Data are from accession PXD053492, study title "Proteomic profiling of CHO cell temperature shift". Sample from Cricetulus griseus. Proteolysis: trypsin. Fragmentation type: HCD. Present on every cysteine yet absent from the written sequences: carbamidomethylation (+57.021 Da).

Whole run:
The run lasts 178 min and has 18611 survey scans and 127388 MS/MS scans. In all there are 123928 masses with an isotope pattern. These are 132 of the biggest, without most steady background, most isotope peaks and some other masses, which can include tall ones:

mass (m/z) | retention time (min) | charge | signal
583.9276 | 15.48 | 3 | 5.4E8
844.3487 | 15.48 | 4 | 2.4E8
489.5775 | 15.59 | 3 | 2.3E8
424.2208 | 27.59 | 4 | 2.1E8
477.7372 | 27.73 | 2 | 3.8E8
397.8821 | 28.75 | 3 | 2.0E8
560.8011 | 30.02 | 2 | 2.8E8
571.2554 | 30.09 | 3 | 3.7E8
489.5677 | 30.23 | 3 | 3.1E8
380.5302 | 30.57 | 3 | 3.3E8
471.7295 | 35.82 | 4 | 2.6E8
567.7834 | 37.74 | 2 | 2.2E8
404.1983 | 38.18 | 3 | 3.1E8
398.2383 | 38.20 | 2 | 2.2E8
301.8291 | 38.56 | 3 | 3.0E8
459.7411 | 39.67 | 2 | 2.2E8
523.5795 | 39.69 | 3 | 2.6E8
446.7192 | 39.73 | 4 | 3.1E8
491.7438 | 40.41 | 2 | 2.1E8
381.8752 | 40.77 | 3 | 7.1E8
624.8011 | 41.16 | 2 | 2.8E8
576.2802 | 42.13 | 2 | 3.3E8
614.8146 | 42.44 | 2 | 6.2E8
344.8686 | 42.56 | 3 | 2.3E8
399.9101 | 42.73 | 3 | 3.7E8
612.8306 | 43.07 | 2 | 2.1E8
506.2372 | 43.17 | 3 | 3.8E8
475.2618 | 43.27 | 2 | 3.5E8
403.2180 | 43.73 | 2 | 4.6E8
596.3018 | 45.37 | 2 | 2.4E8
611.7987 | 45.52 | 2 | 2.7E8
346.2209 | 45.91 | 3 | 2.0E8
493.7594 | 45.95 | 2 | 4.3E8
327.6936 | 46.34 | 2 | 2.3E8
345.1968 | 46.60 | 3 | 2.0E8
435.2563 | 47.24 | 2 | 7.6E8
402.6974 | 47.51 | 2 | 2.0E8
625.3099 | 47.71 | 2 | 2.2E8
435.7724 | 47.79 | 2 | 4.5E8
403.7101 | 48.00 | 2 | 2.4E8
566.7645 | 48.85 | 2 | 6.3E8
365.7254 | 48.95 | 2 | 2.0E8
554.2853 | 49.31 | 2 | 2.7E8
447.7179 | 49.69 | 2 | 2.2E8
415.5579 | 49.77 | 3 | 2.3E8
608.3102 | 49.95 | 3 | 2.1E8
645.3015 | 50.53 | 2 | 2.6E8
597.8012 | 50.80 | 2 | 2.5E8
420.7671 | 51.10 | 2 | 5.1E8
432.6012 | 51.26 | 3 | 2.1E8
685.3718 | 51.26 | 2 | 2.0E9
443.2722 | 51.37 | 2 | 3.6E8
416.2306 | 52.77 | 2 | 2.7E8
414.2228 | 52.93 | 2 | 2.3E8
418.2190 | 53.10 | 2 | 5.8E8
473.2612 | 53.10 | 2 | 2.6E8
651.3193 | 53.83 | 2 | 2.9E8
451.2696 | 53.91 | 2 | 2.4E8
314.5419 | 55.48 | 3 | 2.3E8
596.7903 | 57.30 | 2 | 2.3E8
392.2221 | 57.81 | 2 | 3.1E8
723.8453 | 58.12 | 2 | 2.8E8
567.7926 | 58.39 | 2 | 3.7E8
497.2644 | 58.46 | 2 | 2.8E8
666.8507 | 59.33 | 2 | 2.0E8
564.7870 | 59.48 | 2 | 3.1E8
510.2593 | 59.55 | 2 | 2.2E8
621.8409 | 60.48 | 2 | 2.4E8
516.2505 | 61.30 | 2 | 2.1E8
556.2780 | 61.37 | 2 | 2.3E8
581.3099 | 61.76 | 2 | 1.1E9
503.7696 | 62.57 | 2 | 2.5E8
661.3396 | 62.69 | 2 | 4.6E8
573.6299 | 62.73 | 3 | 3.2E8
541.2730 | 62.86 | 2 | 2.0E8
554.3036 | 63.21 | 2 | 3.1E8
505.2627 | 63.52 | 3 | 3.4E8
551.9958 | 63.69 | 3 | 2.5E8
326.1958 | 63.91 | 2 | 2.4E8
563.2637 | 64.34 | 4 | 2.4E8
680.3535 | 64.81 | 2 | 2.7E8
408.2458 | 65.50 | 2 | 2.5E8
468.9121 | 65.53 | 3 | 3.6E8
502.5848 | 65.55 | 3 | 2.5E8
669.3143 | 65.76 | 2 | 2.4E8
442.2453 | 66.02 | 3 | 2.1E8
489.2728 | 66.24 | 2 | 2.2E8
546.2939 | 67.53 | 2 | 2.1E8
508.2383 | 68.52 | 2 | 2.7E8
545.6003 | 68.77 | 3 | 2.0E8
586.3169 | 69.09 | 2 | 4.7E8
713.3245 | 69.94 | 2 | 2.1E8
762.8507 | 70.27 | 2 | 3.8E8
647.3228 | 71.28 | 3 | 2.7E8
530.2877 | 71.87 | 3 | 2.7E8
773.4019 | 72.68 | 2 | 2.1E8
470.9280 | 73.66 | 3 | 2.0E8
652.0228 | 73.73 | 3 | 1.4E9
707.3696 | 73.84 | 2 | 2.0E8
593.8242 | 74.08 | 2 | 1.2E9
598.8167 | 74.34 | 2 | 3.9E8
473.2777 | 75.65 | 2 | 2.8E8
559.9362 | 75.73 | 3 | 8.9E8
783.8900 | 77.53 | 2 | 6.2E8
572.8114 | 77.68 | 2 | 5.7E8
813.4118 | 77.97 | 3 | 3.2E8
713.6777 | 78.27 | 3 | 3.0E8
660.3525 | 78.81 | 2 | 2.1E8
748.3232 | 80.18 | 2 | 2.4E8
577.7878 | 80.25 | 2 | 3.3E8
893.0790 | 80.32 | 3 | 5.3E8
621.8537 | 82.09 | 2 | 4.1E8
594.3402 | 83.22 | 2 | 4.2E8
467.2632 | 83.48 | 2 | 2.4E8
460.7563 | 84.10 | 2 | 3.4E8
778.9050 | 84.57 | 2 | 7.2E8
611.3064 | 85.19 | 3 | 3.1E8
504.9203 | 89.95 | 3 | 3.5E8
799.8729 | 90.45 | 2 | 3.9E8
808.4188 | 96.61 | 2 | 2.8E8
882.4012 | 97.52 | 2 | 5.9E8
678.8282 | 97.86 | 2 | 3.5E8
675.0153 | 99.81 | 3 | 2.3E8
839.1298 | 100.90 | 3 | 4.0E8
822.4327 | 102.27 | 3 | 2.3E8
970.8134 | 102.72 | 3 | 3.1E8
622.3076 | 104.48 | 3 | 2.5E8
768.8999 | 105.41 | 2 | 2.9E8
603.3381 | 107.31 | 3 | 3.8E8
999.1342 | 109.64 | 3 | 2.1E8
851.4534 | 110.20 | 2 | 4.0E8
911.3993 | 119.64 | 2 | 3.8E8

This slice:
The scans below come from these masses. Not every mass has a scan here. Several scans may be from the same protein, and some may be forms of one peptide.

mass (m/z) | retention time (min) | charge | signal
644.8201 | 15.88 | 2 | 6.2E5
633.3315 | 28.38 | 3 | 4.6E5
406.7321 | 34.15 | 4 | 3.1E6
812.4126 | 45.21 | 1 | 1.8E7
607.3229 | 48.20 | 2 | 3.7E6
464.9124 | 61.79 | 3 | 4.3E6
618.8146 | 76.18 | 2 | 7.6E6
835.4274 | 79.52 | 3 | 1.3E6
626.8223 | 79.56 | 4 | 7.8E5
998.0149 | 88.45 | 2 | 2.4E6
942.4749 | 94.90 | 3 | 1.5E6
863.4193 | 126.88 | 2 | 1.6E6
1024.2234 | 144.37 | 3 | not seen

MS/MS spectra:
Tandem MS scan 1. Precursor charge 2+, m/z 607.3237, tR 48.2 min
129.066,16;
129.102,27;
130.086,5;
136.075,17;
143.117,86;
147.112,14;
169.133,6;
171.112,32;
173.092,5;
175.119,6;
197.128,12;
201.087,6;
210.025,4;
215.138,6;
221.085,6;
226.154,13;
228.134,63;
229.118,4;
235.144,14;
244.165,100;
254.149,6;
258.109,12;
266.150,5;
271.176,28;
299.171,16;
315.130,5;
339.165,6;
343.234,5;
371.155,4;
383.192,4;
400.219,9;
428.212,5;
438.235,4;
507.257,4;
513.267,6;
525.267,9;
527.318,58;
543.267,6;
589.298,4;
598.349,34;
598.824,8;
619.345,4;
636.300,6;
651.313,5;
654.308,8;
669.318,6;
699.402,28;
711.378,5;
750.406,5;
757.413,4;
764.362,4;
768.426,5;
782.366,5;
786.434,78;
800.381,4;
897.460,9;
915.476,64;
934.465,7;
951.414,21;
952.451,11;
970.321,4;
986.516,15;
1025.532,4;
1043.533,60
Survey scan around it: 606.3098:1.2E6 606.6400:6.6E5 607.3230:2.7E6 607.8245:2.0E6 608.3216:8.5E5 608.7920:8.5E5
ID: GLGAESTAPSVPK - 99%
From: Nucleolar protein 1 (Nop2, G3GUM9)
Fragment matches:
| m/z | ion |
|---|---|
| 244.165 | y2 |
| 143.117 | a2 |
| 786.434 | y8 |
| 915.476 | y9 |
| 228.134 | b3 |
| 1043.533 | y11 |
| 527.318 | y5 |
| 598.349 | y6 |
| 171.112 | b2 |
| 699.402 | y7 |
| 271.176 | a4 |
| 129.102 | y1-H2O |
| 299.171 | b4 |
| 129.066 | int. GA |
| 986.516 | y10 |
| 147.112 | y1 |
| 226.154 | y2-H2O |
| 197.128 | int. VP |
| 258.109 | int. GAE |
| 897.460 | y9-H2O |
| 400.219 | a5 |
| 669.318 | b8-H2O |
| 513.267 | y11-H2O^2+ |
| 201.087 | int. AE |
| 169.133 | int. VP-CO |
| 428.212 | b5 |
| 130.086 | y1-NH3 |
| 343.234 | y3 |
| 173.092 | int. TA |
| 768.426 | y8-H2O |
| 1025.532 | y11-H2O |

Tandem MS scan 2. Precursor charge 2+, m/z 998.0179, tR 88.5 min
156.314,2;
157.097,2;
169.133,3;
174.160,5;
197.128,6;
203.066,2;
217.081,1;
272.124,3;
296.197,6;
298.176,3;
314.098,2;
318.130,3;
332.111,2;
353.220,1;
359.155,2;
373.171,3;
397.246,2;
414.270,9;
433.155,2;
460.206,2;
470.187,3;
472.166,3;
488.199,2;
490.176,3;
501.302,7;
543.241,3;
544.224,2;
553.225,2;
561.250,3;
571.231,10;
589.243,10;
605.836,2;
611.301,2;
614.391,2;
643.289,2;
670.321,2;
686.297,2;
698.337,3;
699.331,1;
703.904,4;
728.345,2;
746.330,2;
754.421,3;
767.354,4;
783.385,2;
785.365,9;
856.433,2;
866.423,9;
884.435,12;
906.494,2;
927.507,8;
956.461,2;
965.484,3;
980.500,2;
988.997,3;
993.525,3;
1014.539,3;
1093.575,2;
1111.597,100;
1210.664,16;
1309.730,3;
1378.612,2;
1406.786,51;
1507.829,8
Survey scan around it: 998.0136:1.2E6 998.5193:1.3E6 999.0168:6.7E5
ID: GVDSETPVVPSPSEISPGLK - 99%
From: Nucleolar protein 1 (Nop2, G3GUM9)
Fragment matches:
| m/z | ion |
|---|---|
| 1111.597 | y11 |
| 1406.786 | y14 |
| 1210.664 | y12 |
| 884.435 | b9 |
| 589.243 | b6 |
| 571.231 | b6-H2O |
| 414.270 | y4 |
| 866.423 | b9-H2O |
| 785.365 | b8 |
| 1507.829 | y15 |
| 927.507 | y9 |
| 501.302 | y5 |
| 296.197 | int. PVV |
| 197.128 | int. PV |
| 767.354 | b8-H2O |
| 754.421 | y15^2+ |
| 272.124 | b3 |
| 1309.730 | y13 |
| 1014.539 | y10 |
| 561.250 | a6 |
| 318.130 | int. SET |
| 298.176 | int. TPV |
| 169.133 | int. PV-CO |
| 470.187 | b5-H2O |
| 605.836 | y12^2+ |
| 488.199 | b5 |
| 359.155 | b4 |
| 157.097 | b2 |
| 856.433 | a9 |
| 611.301 | int. PSPSEI |
| 314.098 | int. DSE-H2O |
| 614.391 | y6 |
| 397.246 | y4-NH3 |
| 203.066 | int. DS |
| 686.297 | b7 |
| 332.111 | int. DSE |
| 433.155 | int. DSET |
| 460.206 | a5 |
| 217.081 | int. SE |

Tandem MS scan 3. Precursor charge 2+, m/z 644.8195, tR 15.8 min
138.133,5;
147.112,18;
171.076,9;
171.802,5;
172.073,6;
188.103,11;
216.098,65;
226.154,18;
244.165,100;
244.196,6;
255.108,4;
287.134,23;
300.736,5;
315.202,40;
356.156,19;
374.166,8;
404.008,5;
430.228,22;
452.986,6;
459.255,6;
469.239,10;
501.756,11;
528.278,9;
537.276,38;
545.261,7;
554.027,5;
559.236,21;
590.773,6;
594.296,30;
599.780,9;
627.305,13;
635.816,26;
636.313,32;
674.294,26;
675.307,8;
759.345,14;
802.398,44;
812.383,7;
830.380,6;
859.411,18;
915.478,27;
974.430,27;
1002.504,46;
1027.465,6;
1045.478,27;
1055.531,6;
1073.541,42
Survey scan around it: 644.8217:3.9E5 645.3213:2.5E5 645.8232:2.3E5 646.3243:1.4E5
ID: TNASLKEDDAPK - 99%
From: Nucleolar protein 1 (Nop2, G3GUM9)
Fragment matches:
| m/z | ion |
|---|---|
| 244.165 | y2 |
| 216.098 | b2 |
| 1002.504 | y9 |
| 802.398 | y7 |
| 1073.541 | y10 |
| 315.202 | y3 |
| 537.276 | y10^2+ |
| 636.313 | precursor-NH3^2+ |
| 594.296 | y11^2+ |
| 915.478 | y8 |
| 1045.478 | b10 |
| 974.430 | b9 |
| 635.816 | precursor-H2O^2+ |
| 674.294 | y6 |
| 287.134 | b3 |
| 430.228 | y4 |
| 356.156 | b4-H2O |
| 147.112 | y1 |
| 226.154 | y2-H2O |
| 859.411 | b8 |
| 501.756 | y9^2+ |
| 188.103 | a2 |
| 469.239 | b5-H2O |
| 528.278 | y10-H2O^2+ |
| 374.166 | b4 |
| 545.261 | y5 |
| 1027.465 | b10-H2O |
| 1055.531 | y10-H2O |

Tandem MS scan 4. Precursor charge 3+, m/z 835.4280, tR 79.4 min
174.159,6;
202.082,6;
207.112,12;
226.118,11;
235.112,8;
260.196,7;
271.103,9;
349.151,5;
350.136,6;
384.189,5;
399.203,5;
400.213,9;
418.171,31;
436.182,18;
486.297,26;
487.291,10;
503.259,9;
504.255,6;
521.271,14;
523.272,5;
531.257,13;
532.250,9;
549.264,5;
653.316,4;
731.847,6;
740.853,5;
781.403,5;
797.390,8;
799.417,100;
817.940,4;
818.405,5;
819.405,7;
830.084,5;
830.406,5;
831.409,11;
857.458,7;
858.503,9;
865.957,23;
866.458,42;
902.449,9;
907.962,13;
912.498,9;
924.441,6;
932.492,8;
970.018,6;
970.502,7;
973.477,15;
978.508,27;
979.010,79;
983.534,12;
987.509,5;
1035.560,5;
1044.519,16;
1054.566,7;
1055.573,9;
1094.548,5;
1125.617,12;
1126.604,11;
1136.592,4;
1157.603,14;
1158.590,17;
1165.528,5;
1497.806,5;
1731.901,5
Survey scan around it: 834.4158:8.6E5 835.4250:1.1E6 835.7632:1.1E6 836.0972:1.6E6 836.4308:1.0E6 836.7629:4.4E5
ID: FSNSIPQPHTGNVAAAIPSEPELK - 90%
From: Nucleolar protein 1 (Nop2, G3GUM9)
Fragment matches:
| m/z | ion |
|---|---|
| 799.417 | y7 |
| 866.458 | y17^2+ isotope |
| 418.171 | b4-H2O |
| 978.508 | y19^2+ |
| 486.297 | y4 |
| 865.957 | y17^2+ |
| 436.182 | b4 |
| 521.271 | a5 |
| 531.257 | b5-H2O |
| 1125.617 | y11 |
| 983.534 | y9 |
| 207.112 | a2 |
| 226.118 | int. PQ |
| 1126.604 | y22-H2O^2+ |
| 912.498 | y8 |
| 400.213 | y7^2+ |
| 1055.573 | y10 isotope |
| 1054.566 | y10 |
| 857.458 | y17-NH3^2+ |
| 260.196 | y2 |
| 202.082 | int. SN |
| 549.264 | b5 |
| 349.151 | b3 |
| 781.403 | y7-H2O |
| 653.316 | int. PSEPEL |

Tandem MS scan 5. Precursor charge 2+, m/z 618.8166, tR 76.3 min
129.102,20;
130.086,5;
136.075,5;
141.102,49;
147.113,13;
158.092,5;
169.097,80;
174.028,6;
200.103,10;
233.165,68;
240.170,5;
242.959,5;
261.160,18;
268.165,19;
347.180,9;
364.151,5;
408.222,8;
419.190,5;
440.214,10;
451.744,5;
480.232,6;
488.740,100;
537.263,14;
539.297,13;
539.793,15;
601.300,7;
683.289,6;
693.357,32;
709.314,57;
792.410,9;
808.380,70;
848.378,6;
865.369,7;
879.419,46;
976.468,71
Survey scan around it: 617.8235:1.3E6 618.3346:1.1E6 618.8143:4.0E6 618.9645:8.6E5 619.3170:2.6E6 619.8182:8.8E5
ID: FLPAVGDENFK - 99%
From: Nucleolar protein 1 (Nop2, G3GUM9)
Fragment matches:
| m/z | ion |
|---|---|
| 488.740 | y9^2+ |
| 169.097 | int. PA |
| 976.468 | y9 |
| 808.380 | y7 |
| 233.165 | a2 |
| 709.314 | y6 |
| 141.102 | int. PA-CO |
| 879.419 | y8 |
| 129.102 | y1-H2O |
| 268.165 | int. PAV |
| 261.160 | b2 |
| 537.263 | y4 |
| 147.113 | y1 |
| 440.214 | y8^2+ |
| 408.222 | y3 |
| 480.232 | y9-NH3^2+ |
| 130.086 | y1-NH3 |

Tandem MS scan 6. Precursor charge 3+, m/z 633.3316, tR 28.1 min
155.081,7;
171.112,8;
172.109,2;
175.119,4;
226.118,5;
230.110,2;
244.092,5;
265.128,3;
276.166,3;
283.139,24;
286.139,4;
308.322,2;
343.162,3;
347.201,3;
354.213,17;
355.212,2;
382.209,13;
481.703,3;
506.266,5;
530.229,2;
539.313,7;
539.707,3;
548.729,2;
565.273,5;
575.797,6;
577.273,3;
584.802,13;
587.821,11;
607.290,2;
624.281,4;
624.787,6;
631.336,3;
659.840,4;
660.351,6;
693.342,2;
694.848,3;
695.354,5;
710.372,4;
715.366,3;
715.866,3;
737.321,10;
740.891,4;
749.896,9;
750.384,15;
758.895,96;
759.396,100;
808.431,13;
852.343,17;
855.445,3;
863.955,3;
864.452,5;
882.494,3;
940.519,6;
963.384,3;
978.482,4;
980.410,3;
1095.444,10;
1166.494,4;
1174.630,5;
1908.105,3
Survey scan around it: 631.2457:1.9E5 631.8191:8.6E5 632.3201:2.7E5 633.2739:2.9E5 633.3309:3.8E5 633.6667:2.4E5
ID: GPQVPTGSPHGSTRPPPTK - 99%
From: Nucleolar protein 1 (Nop2, G3GUM9)
Fragment matches:
| m/z | ion |
|---|---|
| 759.396 | y15^2+ isotope |
| 758.895 | y15^2+ |
| 283.139 | b3 |
| 354.213 | a4 |
| 750.384 | y15-NH3^2+ |
| 382.209 | b4 |
| 808.431 | y16^2+ |
| 587.821 | y11^2+ |
| 749.896 | y15-H2O^2+ |
| 155.081 | b2 |
| 539.313 | y5 |
| 940.519 | y9 |
| 1174.630 | y11 |
| 226.118 | int. PQ |
| 710.372 | y14^2+ |
| 659.840 | y13^2+ |
| 631.336 | y12^2+ |
| 577.273 | int. PTGSPH |
| 343.162 | int. PTGS |
| 265.128 | b3-H2O |

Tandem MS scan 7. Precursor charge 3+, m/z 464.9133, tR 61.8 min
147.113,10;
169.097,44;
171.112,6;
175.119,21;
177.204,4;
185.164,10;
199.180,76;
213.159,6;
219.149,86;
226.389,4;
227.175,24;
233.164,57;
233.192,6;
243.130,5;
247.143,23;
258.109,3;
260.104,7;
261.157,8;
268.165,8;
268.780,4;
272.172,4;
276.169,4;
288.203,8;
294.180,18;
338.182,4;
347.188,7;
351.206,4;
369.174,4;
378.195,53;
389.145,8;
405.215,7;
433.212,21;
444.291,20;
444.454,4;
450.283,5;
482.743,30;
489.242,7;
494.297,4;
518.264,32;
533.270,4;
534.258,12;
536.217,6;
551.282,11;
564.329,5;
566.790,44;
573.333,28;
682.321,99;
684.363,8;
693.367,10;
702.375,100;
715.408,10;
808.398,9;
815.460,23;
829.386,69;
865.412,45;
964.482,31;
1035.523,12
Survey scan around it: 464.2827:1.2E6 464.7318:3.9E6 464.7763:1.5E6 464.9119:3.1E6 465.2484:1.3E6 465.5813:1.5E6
Against scan 5, the neutral mass is about 156.10 Da heavier. Shared peaks include that scan's b2. Moved by the same mass: scan 5's y3 to 564.329 (y4 here), y4 to 693.367 (y5 here), y6 to 865.412 (y7 here), y7 to 964.482 (y8 here), y8 to 1035.523 (y9 here).
ID: FLPAVGDENFKR - 99%
From: Nucleolar protein 1 (Nop2, G3GUM9)
Fragment matches:
| m/z | ion |
|---|---|
| 233.164 | a2 |
| 378.195 | y10^3+ |
| 865.412 | y7 |
| 566.790 | y10^2+ |
| 518.264 | y9^2+ |
| 964.482 | y8 |
| 482.743 | y8^2+ |
| 175.119 | y1 |
| 433.212 | y7^2+ |
| 1035.523 | y9 |
| 693.367 | y5 |
| 808.398 | y6 |
| 261.157 | b2 |
| 268.165 | int. PAV |
| 347.188 | y5^2+ |
| 564.329 | y4 |
| 450.283 | y3 |
| 338.182 | y5-H2O^2+ |
Another precursor seems to contribute: LLEEGVLR, charge 2, m/z 464.78; its peaks: b2 227.175, y2 288.203, y4 444.291, y5 573.333, y6 702.375, y7 815.460

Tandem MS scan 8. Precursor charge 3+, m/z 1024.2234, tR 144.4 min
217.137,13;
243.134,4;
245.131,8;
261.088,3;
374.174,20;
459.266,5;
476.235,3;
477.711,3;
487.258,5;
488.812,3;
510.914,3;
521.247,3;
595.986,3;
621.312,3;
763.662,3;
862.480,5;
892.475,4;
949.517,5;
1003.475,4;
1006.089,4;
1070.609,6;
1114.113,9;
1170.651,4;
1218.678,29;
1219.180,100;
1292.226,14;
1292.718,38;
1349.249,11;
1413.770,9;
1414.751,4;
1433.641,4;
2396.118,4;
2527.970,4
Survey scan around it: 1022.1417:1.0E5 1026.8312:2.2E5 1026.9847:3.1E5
ID: LMEIFPLSELIEFLEAN[Deamidated]EVPRPITLR - 65%
From: Nucleolar protein 1 (Nop2, G3GUM9), if the peptide is right
Fragment matches:
| m/z | ion |
|---|---|
| 1219.180 | y21^2+ |
| 1292.718 | y22^2+ |
| 374.174 | b3 |
| 217.137 | a2 |
| 1349.249 | y23^2+ |
| 1413.770 | y24^2+ |
| 1114.113 | y19^2+ |
| 245.131 | b2 |
| 949.517 | y16^2+ |
| 487.258 | b4 |
| 459.266 | a4 |
| 243.134 | int. EI |
| 1170.651 | y20^2+ |
| 521.247 | int. MEIF |
| 261.088 | int. ME |

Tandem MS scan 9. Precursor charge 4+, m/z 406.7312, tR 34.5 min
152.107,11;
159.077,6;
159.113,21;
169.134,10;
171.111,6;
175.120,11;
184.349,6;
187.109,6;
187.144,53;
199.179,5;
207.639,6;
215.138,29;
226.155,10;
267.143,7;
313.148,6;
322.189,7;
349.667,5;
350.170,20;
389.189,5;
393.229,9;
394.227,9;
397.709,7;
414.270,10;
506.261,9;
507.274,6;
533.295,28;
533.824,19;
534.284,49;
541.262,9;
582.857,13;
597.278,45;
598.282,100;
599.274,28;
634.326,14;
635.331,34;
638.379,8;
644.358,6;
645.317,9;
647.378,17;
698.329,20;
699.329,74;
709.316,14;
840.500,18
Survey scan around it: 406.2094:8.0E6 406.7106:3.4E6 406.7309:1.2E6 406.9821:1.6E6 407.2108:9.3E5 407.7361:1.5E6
ID: SGSVEVPKPNKSPGIK - 90%
From: Nucleolar protein 1 (Nop2, G3GUM9)
Fragment matches:
| m/z | ion |
|---|---|
| 159.113 | y3^2+ |
| 840.500 | y8 |
| 647.378 | y12^2+ |
| 582.857 | y11^2+ |
| 414.270 | y4 |
| 541.262 | b6-H2O |
| 638.379 | y12-H2O^2+ |
| 207.639 | y4^2+ |
| 313.148 | b4-H2O |

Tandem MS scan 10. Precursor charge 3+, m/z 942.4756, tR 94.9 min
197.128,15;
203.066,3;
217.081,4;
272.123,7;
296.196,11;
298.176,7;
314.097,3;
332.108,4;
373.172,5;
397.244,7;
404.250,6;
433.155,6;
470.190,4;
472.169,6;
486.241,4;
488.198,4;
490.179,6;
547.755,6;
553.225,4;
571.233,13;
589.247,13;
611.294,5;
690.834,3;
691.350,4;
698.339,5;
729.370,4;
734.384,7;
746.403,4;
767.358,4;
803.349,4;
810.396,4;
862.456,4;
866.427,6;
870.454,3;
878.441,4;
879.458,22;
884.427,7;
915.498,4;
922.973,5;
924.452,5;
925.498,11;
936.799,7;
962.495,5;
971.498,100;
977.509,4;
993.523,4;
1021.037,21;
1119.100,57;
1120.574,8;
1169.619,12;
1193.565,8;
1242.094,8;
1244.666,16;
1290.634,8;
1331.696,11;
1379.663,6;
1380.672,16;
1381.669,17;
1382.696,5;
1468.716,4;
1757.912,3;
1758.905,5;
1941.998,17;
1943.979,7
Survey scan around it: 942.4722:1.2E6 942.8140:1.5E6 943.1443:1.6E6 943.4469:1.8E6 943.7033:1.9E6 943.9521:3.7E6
Against scan 2, this peptide measures about 830.38 Da heavier. Recurring here: that scan's b3, b5, b6 and b9. Shifted by that mass, divided by the ion's charge: scan 2's y4 to 1244.666 (y12 here), y5 to 1331.696 (y13 here), y9 to 1757.912 (y17 here), y11 to 1941.998 (y19 here), y12^2+ to 1021.037 (y20^2+ here).
ID: GVDSETPVVPSPSEISPGLKDCGLSLGK - 90%
From: Nucleolar protein 1 (Nop2, G3GUM9)
Fragment matches:
| m/z | ion |
|---|---|
| 971.498 | y19^2+ |
| 1119.100 | y22^2+ |
| 879.458 | y17^2+ |
| 1021.037 | y20^2+ |
| 1941.998 | y19 |
| 1244.666 | y12 |
| 197.128 | int. PV |
| 589.247 | b6 |
| 571.233 | b6-H2O |
| 1169.619 | y23^2+ |
| 296.196 | int. PVV |
| 1331.696 | y13 |
| 272.123 | b3 |
| 936.799 | precursor-NH3^3+ |
| 298.176 | int. TPV |
| 884.427 | b9 |
| 397.244 | int. TPVV |
| 734.384 | y7 |
| 433.155 | int. DSET |
| 404.250 | y4 |
| 866.427 | b9-H2O |
| 962.495 | y19-H2O^2+ |
| 922.973 | y18^2+ |
| 1758.905 | y17 isotope |
| 470.190 | b5-H2O |
| 767.358 | b8-H2O |
| 488.198 | b5 |
| 217.081 | int. SE |
| 977.509 | y9 |
| 332.108 | int. DSE |
| 1757.912 | y17 |
| 314.097 | int. DSE-H2O |
| 203.066 | int. DS |
| 870.454 | y17-H2O^2+ |

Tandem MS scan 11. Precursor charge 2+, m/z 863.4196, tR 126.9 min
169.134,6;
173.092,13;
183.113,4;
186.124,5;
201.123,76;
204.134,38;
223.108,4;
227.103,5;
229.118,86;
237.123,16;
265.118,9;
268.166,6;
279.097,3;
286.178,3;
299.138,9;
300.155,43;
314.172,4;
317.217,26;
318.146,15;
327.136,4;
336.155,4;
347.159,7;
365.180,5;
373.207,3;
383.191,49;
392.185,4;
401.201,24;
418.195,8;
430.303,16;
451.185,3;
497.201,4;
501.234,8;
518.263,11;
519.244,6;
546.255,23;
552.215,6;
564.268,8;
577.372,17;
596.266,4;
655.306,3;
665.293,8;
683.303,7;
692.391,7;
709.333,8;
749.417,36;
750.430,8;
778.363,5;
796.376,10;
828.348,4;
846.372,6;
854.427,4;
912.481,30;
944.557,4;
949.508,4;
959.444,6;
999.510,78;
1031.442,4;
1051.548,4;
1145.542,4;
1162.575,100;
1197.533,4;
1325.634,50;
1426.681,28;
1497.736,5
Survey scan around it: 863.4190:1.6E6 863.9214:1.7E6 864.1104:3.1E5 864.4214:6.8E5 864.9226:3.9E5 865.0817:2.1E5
ID: DLATYYSYGDFLLGK - 99%
From: Nucleolar protein 1 (Nop2, G3GUM9)
Fragment matches:
| m/z | ion |
|---|---|
| 1162.575 | y10 |
| 229.118 | b2 |
| 999.510 | y9 |
| 201.123 | a2 |
| 1325.634 | y11 |
| 383.191 | b4-H2O |
| 300.155 | b3 |
| 204.134 | y2 |
| 749.417 | y7 |
| 912.481 | y8 |
| 1426.681 | y12 |
| 317.217 | y3 |
| 401.201 | b4 |
| 546.255 | b5-H2O |
| 577.372 | y5 |
| 237.123 | int. TY-CO |
| 430.303 | y4 |
| 318.146 | int. ATY-H2O |
| 173.092 | int. AT |
| 265.118 | int. TY |
| 299.138 | int. YY-CO |
| 564.268 | b5 |
| 692.391 | y6 |
| 268.166 | int. LAT-H2O |
| 1497.736 | y13 |
| 186.124 | y2-H2O |
| 336.155 | int. ATY |
| 1145.542 | y10-NH3 |
| 327.136 | int. YY |
| 854.427 | precursor-H2O^2+ |
| 373.207 | a4 |
| 286.178 | int. LAT |

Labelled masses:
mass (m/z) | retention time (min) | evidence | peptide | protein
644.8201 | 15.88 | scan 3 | TNASLKEDDAPK | Nop2
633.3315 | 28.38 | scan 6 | GPQVPTGSPHGSTRPPPTK | Nop2
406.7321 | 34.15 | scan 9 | SGSVEVPKPNKSPGIK | Nop2
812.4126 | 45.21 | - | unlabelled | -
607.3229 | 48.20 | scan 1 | GLGAESTAPSVPK | Nop2
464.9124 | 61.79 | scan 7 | FLPAVGDENFKR | Nop2
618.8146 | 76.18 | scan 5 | FLPAVGDENFK | Nop2
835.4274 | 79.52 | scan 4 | FSNSIPQPHTGNVAAAIPSEPELK | Nop2
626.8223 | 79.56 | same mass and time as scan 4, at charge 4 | FSNSIPQPHTGNVAAAIPSEPELK | Nop2
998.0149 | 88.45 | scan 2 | GVDSETPVVPSPSEISPGLK | Nop2
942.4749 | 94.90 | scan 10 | GVDSETPVVPSPSEISPGLKDCGLSLGK | Nop2
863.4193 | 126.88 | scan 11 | DLATYYSYGDFLLGK | Nop2
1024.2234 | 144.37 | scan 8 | LMEIFPLSELIEFLEAN[Deamidated]EVPRPITLR (uncertain) | Nop2, if the peptide is right

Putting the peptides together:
- Scans 1, 2, 3, 4, 5, 6, 7, 9, 10 and 11: 10 peptides of Nucleolar protein 1 (Nop2, G3GUM9). These scans cover residues 32-43, 57-72, 255-269, 569-592, 638-650, 703-730 and 748-778 of its 790 residues. Scan 8 may belong here too.